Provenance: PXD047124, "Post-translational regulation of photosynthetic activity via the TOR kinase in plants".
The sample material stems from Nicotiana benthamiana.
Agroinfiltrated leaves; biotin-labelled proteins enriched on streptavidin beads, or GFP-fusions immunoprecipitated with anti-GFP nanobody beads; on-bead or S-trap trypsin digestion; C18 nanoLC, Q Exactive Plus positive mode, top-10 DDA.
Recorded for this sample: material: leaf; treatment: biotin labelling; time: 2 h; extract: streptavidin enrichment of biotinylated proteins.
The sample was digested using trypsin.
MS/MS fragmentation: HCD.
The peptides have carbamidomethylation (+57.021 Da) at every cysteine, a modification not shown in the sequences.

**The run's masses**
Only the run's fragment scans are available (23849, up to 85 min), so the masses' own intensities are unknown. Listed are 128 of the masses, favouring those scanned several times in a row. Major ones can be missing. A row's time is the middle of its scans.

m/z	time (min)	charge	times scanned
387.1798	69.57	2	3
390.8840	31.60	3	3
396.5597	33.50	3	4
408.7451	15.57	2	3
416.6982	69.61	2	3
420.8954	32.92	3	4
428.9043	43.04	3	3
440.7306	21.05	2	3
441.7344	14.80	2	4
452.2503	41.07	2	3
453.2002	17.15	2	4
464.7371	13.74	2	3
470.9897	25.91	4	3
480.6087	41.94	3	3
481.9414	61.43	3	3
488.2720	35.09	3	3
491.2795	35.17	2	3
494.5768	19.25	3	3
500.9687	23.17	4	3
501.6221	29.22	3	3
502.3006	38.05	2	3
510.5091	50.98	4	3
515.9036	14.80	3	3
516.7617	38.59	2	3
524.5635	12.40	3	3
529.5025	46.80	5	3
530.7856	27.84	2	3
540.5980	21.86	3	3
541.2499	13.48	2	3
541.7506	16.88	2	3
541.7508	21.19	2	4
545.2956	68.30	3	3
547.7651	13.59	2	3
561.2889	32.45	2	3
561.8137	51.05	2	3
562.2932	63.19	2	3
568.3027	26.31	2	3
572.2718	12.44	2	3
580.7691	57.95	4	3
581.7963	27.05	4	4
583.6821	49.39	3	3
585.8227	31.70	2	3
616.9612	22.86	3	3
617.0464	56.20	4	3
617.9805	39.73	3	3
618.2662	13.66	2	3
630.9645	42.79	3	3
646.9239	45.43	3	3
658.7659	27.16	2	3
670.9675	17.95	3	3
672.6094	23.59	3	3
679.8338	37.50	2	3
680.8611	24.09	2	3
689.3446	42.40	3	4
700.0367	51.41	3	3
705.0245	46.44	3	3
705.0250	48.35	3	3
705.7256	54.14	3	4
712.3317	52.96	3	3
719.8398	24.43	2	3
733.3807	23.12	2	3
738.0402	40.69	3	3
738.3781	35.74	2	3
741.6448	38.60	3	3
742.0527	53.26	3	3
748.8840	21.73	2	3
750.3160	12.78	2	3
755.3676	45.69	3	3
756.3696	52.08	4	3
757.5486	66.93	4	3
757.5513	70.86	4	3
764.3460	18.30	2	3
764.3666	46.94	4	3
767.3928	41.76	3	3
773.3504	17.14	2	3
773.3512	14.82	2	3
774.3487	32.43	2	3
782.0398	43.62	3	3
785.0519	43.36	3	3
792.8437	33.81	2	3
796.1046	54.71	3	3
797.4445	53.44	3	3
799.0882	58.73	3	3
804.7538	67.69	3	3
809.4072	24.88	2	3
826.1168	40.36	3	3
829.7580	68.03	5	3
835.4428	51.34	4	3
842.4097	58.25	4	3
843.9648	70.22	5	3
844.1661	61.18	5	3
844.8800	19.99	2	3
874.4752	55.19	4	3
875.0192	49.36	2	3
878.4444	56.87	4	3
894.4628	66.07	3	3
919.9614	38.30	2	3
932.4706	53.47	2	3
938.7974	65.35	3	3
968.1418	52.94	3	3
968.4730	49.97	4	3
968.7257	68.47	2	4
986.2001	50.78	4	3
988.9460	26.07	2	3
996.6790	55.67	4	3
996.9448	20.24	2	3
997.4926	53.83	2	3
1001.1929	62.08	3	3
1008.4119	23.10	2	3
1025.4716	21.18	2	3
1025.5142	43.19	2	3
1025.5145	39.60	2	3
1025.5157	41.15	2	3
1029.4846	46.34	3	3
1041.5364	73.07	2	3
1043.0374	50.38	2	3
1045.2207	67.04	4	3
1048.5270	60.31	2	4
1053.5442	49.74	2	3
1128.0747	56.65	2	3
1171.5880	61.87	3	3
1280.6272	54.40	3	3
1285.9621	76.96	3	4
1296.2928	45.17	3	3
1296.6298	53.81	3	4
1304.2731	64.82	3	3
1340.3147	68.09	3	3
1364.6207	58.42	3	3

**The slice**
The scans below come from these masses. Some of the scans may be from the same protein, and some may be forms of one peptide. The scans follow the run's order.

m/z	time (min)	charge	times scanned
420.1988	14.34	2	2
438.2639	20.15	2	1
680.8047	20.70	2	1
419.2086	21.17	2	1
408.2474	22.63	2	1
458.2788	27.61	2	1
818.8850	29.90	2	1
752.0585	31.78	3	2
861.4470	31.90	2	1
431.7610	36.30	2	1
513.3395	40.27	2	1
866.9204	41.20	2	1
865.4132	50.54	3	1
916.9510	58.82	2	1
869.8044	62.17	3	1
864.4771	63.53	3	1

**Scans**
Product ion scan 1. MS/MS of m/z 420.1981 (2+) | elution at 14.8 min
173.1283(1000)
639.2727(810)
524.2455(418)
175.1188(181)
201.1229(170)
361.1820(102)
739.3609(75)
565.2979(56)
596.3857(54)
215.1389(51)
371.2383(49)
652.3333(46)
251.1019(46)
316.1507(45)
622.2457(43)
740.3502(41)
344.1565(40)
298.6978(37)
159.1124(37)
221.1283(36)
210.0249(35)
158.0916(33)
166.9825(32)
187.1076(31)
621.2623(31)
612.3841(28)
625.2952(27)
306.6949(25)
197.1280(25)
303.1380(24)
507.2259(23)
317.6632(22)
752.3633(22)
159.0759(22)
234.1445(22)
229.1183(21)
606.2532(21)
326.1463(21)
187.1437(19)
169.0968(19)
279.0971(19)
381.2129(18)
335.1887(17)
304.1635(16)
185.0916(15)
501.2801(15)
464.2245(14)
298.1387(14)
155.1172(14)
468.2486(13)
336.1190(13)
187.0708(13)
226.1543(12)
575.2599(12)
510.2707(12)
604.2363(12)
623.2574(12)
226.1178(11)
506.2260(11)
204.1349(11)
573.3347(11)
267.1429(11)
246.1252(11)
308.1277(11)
Fragment assignments: a2 173.1283, y5 639.2727, y4 524.2455, y1 175.1188, b2 201.1229, y3 361.1820, int. DY-CO 251.1019, b3 316.1507, y5-NH3 622.2457, y3-NH3 344.1565, y1-NH3 158.0916, y5-H2O 621.2623, y6 752.3633, int. GE-CO 159.0759, int. LD 229.1183, int. DY 279.0971, y2 304.1635, b3-H2O 298.1387, int. DYG 336.1190, int. GE 187.0708
Peptide: SLDYGER
Match confidence: 0.99
Alternative assignments: none in contention

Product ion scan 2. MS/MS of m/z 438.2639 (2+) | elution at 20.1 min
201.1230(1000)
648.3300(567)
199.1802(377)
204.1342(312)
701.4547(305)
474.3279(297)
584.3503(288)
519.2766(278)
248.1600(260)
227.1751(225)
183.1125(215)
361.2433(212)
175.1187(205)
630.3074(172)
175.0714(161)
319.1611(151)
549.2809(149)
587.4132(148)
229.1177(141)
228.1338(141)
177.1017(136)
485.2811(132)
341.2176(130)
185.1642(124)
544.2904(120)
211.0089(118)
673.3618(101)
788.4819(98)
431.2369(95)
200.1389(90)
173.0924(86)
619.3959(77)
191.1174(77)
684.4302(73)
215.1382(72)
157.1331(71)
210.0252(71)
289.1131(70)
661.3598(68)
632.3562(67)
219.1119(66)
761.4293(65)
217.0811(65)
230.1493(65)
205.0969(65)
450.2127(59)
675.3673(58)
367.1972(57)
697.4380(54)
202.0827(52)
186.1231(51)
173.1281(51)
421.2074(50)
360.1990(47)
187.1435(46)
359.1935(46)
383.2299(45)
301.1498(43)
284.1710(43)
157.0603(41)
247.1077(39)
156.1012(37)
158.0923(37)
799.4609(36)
Fragment assignments: y6 701.4547, y4 474.3279, y2 248.1600, y3 361.2433, b2 175.0714, y5 587.4132, y7 788.4819, y6-NH3 684.4302, b3 289.1131, y2-H2O 230.1493, b2-H2O 157.0603
Peptide: SSNILLTK
Match confidence: 0.99
Alternative assignments: none in contention

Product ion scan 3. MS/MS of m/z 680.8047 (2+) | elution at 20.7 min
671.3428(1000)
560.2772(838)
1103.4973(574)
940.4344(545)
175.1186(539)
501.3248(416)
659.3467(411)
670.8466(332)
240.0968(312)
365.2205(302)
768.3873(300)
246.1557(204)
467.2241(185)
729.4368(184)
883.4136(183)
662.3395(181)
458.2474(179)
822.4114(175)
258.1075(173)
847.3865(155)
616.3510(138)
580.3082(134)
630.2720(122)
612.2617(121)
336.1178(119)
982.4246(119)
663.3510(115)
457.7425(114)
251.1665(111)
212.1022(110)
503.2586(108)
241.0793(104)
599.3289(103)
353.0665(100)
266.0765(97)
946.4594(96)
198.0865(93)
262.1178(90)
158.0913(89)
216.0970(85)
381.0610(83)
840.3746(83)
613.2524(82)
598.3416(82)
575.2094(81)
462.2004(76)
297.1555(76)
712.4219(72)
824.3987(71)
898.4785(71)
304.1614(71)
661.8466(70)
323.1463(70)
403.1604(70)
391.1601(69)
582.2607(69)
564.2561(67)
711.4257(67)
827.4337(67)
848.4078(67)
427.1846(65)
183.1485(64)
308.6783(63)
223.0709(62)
Fragment assignments: y9 1103.4973, y8 940.4344, y1 175.1186, b2-H2O 240.0968, y6 768.3873, y3 467.2241, y7 883.4136, b2 258.1075, y4 580.3082, int. YGD 336.1178, y5-H2O 663.3510, b2-NH3 241.0793, y1-NH3 158.0913, b5-H2O 575.2094, y2 304.1614, b3-H2O 403.1604
Peptide: EQYGDSTIYER
Match confidence: 0.99
Alternative assignments: none in contention

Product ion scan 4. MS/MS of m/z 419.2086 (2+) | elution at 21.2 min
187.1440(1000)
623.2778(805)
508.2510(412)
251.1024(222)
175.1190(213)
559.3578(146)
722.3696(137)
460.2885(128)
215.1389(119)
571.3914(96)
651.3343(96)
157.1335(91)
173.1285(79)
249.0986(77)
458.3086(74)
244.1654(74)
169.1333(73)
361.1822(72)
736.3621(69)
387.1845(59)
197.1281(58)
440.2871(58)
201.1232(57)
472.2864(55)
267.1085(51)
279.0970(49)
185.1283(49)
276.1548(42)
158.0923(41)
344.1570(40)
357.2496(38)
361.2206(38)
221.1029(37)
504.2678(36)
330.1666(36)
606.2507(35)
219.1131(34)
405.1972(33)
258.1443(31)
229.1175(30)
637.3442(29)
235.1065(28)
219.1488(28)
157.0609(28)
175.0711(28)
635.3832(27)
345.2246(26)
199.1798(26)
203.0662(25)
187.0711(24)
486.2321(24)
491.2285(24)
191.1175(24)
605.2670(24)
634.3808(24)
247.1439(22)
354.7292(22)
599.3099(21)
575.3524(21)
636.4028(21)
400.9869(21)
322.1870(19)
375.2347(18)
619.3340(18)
Fragment assignments: a2 187.1440, y5 623.2778, y4 508.2510, y1 175.1190, b2 215.1389, y3 361.1822, y6 736.3621, b2-H2O 197.1281, int. LD-CO 201.1232, y1-NH3 158.0923, y3-NH3 344.1570, b3 330.1666, y5-NH3 606.2507, int. LD 229.1175, int. GE 187.0711, y4-NH3 491.2285, y5-H2O 605.2670
Peptide: TLDFGER
Match confidence: 0.99
Alternative assignments: none in contention

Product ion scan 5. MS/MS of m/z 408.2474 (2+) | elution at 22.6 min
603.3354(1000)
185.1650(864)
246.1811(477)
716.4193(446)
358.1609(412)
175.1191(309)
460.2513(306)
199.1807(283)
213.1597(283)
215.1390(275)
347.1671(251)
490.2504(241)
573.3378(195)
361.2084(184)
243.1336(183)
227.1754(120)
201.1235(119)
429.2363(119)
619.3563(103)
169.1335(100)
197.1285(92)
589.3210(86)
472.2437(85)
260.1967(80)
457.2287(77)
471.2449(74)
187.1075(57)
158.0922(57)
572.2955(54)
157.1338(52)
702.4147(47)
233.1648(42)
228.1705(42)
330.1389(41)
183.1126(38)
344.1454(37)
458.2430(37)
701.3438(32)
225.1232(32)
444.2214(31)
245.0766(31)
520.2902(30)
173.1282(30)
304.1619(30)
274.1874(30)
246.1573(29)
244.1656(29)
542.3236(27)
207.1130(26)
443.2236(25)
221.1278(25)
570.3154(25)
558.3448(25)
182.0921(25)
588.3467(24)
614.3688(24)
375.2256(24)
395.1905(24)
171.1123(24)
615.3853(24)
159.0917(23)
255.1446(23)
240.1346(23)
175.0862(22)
Fragment assignments: y5 603.3354, a2 185.1650, y2 246.1811, y6 716.4193, int. LED 358.1609, int. LL-CO 199.1807, b2 213.1597, int. LE-CO 215.1390, y4 490.2504, y3 361.2084, int. LE 243.1336, int. LL 227.1754, y4-H2O 472.2437, int. LEDV 457.2287, int. LLED 471.2449, y2-H2O 228.1705, int. EDV 344.1454, int. LE-H2O 225.1232, int. ED 245.0766, b5 570.3154
Peptide: VLLEDVK
Match confidence: 0.98
Alternative assignments: none in contention

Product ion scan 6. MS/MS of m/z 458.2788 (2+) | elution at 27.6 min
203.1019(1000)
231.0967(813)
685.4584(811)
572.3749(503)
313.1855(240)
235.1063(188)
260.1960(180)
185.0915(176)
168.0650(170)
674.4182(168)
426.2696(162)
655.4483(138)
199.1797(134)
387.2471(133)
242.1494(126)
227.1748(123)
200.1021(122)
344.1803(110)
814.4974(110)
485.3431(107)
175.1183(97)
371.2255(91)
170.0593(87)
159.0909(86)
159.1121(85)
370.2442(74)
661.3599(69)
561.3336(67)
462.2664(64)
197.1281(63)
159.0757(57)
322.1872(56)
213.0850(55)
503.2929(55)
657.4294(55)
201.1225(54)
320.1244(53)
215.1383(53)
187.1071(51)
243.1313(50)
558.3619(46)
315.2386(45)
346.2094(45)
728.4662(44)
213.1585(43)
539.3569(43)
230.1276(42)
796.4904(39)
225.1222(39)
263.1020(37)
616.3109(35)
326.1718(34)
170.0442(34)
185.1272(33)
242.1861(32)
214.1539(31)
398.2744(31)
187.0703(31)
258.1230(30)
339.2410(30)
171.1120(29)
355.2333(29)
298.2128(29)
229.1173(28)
Fragment assignments: a2 203.1019, b2 231.0967, y6 685.4584, y5 572.3749, int. LAQ 313.1855, y2 260.1960, int. LLAQ 426.2696, int. LL-CO 199.1797, int. QL 242.1494, int. LL 227.1748, int. AQ 200.1021, b3 344.1803, y7 814.4974, y3-NH3 371.2255, y3-H2O 370.2442, b2-H2O 213.0850, int. EL-CO 215.1383, int. EL 243.1313, y7-H2O 796.4904, int. EL-H2O 225.1222, b3-H2O 326.1718, int. LA 185.1272, y2-H2O 242.1861, int. QL-CO 214.1539, int. LLA 298.2128
Peptide: TELLAQLK
Match confidence: 0.65
Alternative assignments: none in contention

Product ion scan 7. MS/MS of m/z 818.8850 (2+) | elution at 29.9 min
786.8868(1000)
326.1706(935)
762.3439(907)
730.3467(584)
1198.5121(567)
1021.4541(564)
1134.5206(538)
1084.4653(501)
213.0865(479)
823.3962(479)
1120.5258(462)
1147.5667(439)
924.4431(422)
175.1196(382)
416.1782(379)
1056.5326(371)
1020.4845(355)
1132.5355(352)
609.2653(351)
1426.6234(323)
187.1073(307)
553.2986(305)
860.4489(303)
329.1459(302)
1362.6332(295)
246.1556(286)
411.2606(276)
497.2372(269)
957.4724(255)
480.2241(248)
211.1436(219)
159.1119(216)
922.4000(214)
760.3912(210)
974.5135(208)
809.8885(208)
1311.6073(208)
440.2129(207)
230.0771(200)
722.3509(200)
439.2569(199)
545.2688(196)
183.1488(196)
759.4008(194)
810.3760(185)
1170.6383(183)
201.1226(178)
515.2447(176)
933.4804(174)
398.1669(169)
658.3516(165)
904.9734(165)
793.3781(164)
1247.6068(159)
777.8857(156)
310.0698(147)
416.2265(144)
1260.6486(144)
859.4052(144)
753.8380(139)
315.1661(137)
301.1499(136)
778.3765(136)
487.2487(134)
Fragment assignments: parent-CH4SO++ 786.8868, b3 326.1706, y13++ 762.3439, y13-CH4SO++ 730.3467, y10 1198.5121, y10-CH4SO 1134.5206, y9 1084.4653, y7 823.3962, y8 924.4431, y1 175.1196, y5 609.2653, y12 1426.6234, b5 553.2986, y8-CH4SO 860.4489, y12-CH4SO 1362.6332, a4 411.2606, y4 480.2241, b2 211.1436, parent-H2O++ 809.8885, y11 1311.6073, int. PDLN 440.2129, y6 722.3509, b4 439.2569, y5-CH4SO 545.2688, a2 183.1488, y7-CH4SO 759.4008, parent-NH3++ 810.3760, y6-CH4SO 658.3516, y11-CH4SO 1247.6068, y4-CH4SO 416.2265, y13-NH3++ 753.8380
Peptide: LPDLNCTTIESAM(ox)R
Match confidence: 0.99
Alternative assignments: none in contention

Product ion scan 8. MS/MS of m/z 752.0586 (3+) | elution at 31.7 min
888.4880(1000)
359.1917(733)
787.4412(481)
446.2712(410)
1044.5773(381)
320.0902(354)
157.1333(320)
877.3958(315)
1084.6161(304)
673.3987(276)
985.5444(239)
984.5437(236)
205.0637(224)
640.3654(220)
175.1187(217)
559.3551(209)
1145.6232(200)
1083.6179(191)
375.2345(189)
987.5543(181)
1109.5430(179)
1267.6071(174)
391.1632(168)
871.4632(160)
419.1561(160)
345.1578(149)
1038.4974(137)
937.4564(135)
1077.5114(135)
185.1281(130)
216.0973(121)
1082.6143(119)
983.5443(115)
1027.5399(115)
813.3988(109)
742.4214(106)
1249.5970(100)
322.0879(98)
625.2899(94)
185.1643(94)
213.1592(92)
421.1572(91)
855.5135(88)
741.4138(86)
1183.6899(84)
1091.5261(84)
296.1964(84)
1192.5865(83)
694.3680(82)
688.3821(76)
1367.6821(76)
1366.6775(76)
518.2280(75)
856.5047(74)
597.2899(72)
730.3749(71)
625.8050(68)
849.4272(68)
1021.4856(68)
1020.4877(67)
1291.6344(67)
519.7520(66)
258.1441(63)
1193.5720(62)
Fragment assignments: y8 888.4880, int. TGVT 359.1917, y7 787.4412, y4 446.2712, y10 1044.5773, a2 157.1333, y6 673.3987, y1 175.1187, y5 559.3551, y11 1145.6232, y3 375.2345, y9 987.5543, b10 1109.5430, b12 1267.6071, y8-NH3 871.4632, b3 345.1578, b9 1038.4974, b8 937.4564, b2 185.1281, int. TN 216.0973, b12-H2O 1249.5970, int. IV-CO 185.1643, int. IV 213.1592, b10-H2O 1091.5261, b11-H2O 1192.5865, b6 694.3680, b13 isotope 1367.6821, b13 1366.6775, b11-NH3++ 597.2899, y16++ 849.4272, b9-H2O isotope 1021.4856, b9-H2O 1020.4877, b9++ 519.7520, int. TGV 258.1441
Peptide: AICIVHNETATGVTNNLATVR
Match confidence: 0.99
Alternative assignments: none in contention

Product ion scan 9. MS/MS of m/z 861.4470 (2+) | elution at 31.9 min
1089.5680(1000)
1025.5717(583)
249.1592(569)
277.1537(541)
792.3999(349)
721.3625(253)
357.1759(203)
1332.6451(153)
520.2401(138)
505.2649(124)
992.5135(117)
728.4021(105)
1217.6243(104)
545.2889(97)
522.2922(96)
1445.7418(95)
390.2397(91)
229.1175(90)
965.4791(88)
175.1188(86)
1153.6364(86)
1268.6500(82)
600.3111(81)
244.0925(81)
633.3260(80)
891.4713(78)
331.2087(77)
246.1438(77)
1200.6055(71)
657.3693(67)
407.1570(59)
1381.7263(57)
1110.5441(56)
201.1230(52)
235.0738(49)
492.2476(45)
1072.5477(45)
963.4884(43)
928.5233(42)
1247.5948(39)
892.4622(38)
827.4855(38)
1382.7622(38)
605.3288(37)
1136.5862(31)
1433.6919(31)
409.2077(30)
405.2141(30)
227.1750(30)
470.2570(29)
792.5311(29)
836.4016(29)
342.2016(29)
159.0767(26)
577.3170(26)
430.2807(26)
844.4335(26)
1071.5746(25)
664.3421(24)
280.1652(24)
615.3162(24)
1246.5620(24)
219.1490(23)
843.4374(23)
Fragment assignments: y11 1089.5680, y11-CH4SO 1025.5717, a2 249.1592, b2 277.1537, y8 792.3999, y7 721.3625, int. LDQ 357.1759, y13 1332.6451, b4 505.2649, y10 992.5135, y8-CH4SO 728.4021, y12 1217.6243, y11++ 545.2889, y14 1445.7418, b3 390.2397, int. LD 229.1175, y1 175.1188, y12-CH4SO 1153.6364, y13-CH4SO 1268.6500, y12-H2O++ 600.3111, int. DQ 244.0925, b5 633.3260, y9 891.4713, y3 331.2087, y12-NH3 1200.6055, y7-CH4SO 657.3693, int. TV 201.1230, int. SM(ox) 235.0738, y11-NH3 1072.5477, y10-CH4SO 928.5233, a5 605.3288, int. IL 227.1750, int. ILDQ 470.2570, int. ILD 342.2016, y5 577.3170, y4 430.2807, y11-H2O 1071.5746, y6 664.3421, b5-H2O 615.3162
Peptide: YILDQPTVAGSM(ox)VGVR
Match confidence: 0.99
Alternative assignments: none in contention

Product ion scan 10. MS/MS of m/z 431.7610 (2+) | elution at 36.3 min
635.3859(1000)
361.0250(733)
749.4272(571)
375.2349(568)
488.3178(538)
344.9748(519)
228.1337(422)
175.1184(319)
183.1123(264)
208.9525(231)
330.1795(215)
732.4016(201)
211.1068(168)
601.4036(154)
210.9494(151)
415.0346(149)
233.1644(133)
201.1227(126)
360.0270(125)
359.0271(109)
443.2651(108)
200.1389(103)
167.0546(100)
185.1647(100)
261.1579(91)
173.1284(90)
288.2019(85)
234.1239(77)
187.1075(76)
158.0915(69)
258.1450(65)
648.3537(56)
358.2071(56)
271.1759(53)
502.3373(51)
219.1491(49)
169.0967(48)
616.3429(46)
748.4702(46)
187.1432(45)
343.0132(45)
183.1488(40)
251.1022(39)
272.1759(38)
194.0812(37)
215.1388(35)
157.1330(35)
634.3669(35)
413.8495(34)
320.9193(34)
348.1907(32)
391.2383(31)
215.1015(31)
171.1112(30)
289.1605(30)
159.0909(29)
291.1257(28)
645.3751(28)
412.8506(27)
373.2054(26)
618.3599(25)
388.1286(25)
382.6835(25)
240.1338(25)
Fragment assignments: y5 635.3859, y6 749.4272, y3 375.2349, y4 488.3178, b2 228.1337, y1 175.1184, int. LS-H2O 183.1123, int. FLS-H2O 330.1795, y6-NH3 732.4016, b2-NH3 211.1068, int. FL-CO 233.1644, int. LS 201.1227, a2 200.1389, int. FL 261.1579, int. LS-CO 173.1284, y2 288.2019, y1-NH3 158.0915, y3-NH3 358.2071, y2-NH3 271.1759, int. FLS 348.1907, y5-NH3 618.3599
Peptide: LNFLSLR
Match confidence: 0.99
Alternative assignments: none in contention

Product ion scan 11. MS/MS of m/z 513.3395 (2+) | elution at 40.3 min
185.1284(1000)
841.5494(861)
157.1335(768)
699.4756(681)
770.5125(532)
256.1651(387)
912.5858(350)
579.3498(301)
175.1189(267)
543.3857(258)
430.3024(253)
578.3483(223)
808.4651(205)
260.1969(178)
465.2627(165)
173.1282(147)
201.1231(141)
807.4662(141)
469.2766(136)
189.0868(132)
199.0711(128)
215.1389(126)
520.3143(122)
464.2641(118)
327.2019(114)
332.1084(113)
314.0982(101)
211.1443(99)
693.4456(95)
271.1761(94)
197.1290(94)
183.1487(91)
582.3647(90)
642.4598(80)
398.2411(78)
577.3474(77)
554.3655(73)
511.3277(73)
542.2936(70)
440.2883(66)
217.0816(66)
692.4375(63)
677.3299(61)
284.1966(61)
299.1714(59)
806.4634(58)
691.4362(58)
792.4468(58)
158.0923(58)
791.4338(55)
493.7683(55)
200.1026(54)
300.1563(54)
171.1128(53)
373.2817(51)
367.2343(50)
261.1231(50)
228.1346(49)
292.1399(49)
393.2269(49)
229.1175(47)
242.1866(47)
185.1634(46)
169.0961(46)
Fragment assignments: b2 185.1284, y9 841.5494, a2 157.1335, y7 699.4756, y8 770.5125, b3 256.1651, y10 912.5858, y5 543.3857, y4 430.3024, y2 260.1969, b4 327.2019, y6 642.4598, int. LGI 284.1966, int. AAGV 299.1714, int. AAG 200.1026, int. LG 171.1128, y3 373.2817, int. AGV 228.1346, y2-H2O 242.1866
Peptide: LAAAGVLGILK
Match confidence: 0.98
Alternative assignments: none in contention

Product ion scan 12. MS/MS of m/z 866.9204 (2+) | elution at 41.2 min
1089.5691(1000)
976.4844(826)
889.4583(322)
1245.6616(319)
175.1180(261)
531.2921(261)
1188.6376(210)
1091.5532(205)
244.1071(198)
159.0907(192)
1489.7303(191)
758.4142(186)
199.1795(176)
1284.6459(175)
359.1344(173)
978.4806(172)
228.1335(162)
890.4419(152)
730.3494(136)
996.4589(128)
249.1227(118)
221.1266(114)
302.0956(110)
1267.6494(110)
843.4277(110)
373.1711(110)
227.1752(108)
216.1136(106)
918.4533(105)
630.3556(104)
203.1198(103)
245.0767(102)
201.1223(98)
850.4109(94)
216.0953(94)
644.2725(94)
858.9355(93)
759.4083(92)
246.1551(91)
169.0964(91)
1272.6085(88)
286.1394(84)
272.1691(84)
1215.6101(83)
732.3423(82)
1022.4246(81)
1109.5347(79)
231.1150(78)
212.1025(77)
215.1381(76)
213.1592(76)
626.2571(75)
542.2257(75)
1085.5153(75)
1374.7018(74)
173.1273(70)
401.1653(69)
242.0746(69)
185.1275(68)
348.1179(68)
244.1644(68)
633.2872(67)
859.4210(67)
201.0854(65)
Fragment assignments: y10 1089.5691, y9 976.4844, y8 889.4583, y12 1245.6616, y1 175.1180, y5 531.2921, y11 1188.6376, b2 244.1071, Imm-W 159.0907, y14 1489.7303, y7 758.4142, b3 359.1344, int. QV 228.1335, int. DEG 302.0956, a2 216.1136, y6 630.3556, int. DE 245.0767, int. LS 201.1223, b6 644.2725, y2 246.1551, int. EGV 286.1394, int. VL 213.1592, b6-H2O 626.2571, y13 1374.7018, int. LS-CO 173.1273, int. DEGV 401.1653
Peptide: GWDEGVLSMQVGEVAR
Match confidence: 0.99
Alternative assignments: none in contention

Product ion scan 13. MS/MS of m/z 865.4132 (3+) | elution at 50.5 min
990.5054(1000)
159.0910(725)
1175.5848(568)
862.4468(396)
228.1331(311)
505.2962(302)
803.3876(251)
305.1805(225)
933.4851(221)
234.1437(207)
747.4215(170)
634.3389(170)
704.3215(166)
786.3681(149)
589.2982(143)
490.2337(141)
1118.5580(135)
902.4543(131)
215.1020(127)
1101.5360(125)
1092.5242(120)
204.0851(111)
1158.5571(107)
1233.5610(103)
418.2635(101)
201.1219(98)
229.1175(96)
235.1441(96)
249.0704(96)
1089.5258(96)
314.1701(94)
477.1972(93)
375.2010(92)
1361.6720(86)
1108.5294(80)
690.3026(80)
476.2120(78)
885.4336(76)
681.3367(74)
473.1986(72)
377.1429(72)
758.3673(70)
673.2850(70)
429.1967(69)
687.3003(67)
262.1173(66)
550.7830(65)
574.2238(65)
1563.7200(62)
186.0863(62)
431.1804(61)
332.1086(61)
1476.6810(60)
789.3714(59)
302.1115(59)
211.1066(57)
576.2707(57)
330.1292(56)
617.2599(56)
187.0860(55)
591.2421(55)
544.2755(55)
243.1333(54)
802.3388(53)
Fragment assignments: none
Peptide: unknown

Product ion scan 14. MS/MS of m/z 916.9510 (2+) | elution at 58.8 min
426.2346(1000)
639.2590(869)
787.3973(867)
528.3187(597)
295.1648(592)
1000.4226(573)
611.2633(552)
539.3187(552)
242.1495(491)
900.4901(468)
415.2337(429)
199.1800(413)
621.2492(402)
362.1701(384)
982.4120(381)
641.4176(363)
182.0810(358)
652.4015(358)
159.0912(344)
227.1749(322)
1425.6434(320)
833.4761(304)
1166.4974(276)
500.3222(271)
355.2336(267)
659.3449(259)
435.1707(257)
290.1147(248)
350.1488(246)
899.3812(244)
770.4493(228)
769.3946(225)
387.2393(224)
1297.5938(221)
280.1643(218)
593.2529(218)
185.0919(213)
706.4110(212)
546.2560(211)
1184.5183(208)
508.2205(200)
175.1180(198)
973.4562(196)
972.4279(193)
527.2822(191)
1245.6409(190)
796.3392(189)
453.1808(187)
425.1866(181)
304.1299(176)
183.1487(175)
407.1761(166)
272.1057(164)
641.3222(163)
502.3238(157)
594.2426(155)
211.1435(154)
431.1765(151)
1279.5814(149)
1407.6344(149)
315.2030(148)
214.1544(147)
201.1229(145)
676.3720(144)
Fragment assignments: int. PSIQ 426.2346, b5 639.2590, y2 295.1648, b8 1000.4226, a5 611.2633, int. PSIQL 539.3187, b5-H2O 621.2492, int. PYT 362.1701, b8-H2O 982.4120, y1 182.0810, int. PSIQLL 652.4015, Imm-W 159.0912, b12 1425.6434, y7 833.4761, b10-H2O 1166.4974, int. IQL 355.2336, b4-H2O 435.1707, b3 290.1147, b7 899.3812, b11 1297.5938, int. PYTPS 546.2560, b10 1184.5183, int. GTYW 508.2205, a8 972.4279, b4 453.1808, a4 425.1866, b3-H2O 272.1057, b11-H2O 1279.5814, b12-H2O 1407.6344
Peptide: MGTYWPYTPSIQLLY
Match confidence: 0.99
Alternative assignments: none in contention

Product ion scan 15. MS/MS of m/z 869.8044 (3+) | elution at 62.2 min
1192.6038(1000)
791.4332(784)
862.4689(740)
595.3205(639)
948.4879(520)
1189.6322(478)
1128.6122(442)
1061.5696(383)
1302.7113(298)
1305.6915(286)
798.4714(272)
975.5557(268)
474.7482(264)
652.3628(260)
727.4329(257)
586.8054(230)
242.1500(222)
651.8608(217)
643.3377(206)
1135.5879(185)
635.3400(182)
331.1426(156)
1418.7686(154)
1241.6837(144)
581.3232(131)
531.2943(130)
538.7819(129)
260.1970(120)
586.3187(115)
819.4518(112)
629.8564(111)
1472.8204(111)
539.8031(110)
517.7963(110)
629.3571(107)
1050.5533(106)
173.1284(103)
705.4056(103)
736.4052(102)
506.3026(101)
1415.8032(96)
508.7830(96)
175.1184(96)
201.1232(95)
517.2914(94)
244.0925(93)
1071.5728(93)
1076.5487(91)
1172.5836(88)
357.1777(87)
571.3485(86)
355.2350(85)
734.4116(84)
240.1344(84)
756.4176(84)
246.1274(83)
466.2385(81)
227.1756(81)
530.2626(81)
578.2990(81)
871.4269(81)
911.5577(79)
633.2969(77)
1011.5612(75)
Fragment assignments: y11 1192.6038, y7 791.4332, y8 862.4689, b11++ 595.3205, b9 948.4879, b11 1189.6322, y11-CH4SO 1128.6122, b10 1061.5696, b12 1302.7113, y12 1305.6915, y8-CH4SO 798.4714, y9 975.5557, b9++ 474.7482, b12++ isotope 652.3628, y7-CH4SO 727.4329, b11-NH3++ 586.8054, int. LQ 242.1500, b12++ 651.8608, y10 1135.5879, y5 635.3400, int. LGC 331.1426, y13 1418.7686, y12-CH4SO 1241.6837, b10++ 531.2943, y2 260.1970, b11-H2O++ 586.3187, b8 819.4518, b14 1472.8204, b7 705.4056, y4 506.3026, b13 1415.8032, int. NE 244.0925, int. LNE 357.1777, y5-CH4SO 571.3485, int. LQL 355.2350, y6 734.4116, b9-NH3++ 466.2385, int. LL 227.1756, y9-CH4SO 911.5577
Peptide: IGHLGNLNELQLLGCLAGVEM(ox)VLK
Match confidence: 0.99
Alternative assignments: none in contention

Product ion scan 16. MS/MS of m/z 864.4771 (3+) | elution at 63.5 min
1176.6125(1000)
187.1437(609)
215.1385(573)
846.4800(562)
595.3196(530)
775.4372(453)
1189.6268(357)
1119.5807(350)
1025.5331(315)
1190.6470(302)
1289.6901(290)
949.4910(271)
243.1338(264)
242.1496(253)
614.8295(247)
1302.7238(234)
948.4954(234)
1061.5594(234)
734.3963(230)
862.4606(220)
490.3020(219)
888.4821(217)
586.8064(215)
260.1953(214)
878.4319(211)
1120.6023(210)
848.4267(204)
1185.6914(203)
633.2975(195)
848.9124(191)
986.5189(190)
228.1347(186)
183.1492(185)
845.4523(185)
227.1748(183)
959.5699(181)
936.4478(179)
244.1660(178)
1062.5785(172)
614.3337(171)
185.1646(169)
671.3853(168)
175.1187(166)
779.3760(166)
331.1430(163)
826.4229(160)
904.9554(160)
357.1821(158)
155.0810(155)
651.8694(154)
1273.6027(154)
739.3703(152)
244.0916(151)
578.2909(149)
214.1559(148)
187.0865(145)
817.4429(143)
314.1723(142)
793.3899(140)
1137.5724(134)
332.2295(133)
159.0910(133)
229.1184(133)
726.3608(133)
Against scan 15, this peptide measures about 15.98 Da lighter. The peaks in common include scan 15's b9, b10, b11, b11++, b12, b12++ and y2. Shifted by that mass: scan 15's y7 to 775.4372, y8 to 846.4800, y9 to 959.5699, y10 to 1119.5807, y11 to 1176.6125.
Fragment assignments: y11 1176.6125, y8 846.4800, b11++ 595.3196, y7 775.4372, b11 1189.6268, y10 1119.5807, y12 1289.6901, b9 isotope 949.4910, int. LAG 242.1496, b12 1302.7238, b9 948.4954, b10 1061.5594, y4 490.3020, b11-NH3++ 586.8064, y2 260.1953, int. AGV 228.1347, y9 959.5699, int. LGC 331.1430, b12++ 651.8694
Peptide: IGHLGNLNELQLLGCLAGVEMVLK
Match confidence: 0.90
Alternative assignments: none in contention

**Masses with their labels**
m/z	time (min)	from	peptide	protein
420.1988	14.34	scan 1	SLDYGER	a variant or close relative of 60S ribosomal protein L8 (A0A1U7VYE1)
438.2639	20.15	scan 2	SSNILLTK	Probable inactive receptor kinase RLK902 (A0A1U7Y286)
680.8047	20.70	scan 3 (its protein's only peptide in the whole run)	EQYGDSTIYER	Protein-ribulosamine 3-kinase, chloroplastic (A0A1U7WNB6) (rests on one peptide)
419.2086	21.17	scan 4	TLDFGER	60S ribosomal protein L8 (A0A1U7VYE1)
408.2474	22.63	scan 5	VLLEDVK	alanine--glyoxylate transaminase (A0A1U7WMP7)
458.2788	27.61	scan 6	TELLAQLK (uncertain)	-
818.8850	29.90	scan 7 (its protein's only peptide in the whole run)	LPDLNCTTIESAM(ox)R	Large ribosomal subunit protein uL11c (A0A1U7V8G8) (rests on one peptide)
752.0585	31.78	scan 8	AICIVHNETATGVTNNLATVR	alanine--glyoxylate transaminase (A0A1U7WMP7)
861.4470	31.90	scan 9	YILDQPTVAGSM(ox)VGVR	Norsolorinic acid reductase B (A0A1U7Y7R8)
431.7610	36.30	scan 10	LNFLSLR	Probable inactive receptor kinase RLK902 (A0A1U7Y286)
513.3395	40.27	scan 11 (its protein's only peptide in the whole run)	LAAAGVLGILK	HXK1 (rests on one peptide)
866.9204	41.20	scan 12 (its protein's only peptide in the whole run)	GWDEGVLSMQVGEVAR	peptidylprolyl isomerase (A0A1U7W1R6) (rests on one peptide)
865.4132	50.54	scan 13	unknown	-
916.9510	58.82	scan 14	MGTYWPYTPSIQLLY	alanine--glyoxylate transaminase (A0A1U7WMP7)
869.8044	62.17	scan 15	IGHLGNLNELQLLGCLAGVEM(ox)VLK	alanine--glyoxylate transaminase (A0A1U7WMP7)
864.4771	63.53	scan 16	IGHLGNLNELQLLGCLAGVEMVLK	alanine--glyoxylate transaminase (A0A1U7WMP7)

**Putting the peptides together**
- Scans 1 and 4: 2 peptides of 60S ribosomal protein L8 (LOC104220747, A0A1U7VYE1, Nicotiana sylvestris) or of its close relatives.
- Scans 2 and 10: 2 peptides of Probable inactive receptor kinase RLK902 (LOC104243713, A0A1U7Y286, Nicotiana sylvestris). These scans cover residues 91-97 and 483-490 of its 645 residues.
- Scans 5, 8, 14, 15 and 16: 4 peptides of alanine--glyoxylate transaminase (LOC104225772, A0A1U7WMP7, Nicotiana sylvestris). These scans cover residues 46-52, 140-160, 243-257 and 348-371 of its 401 residues.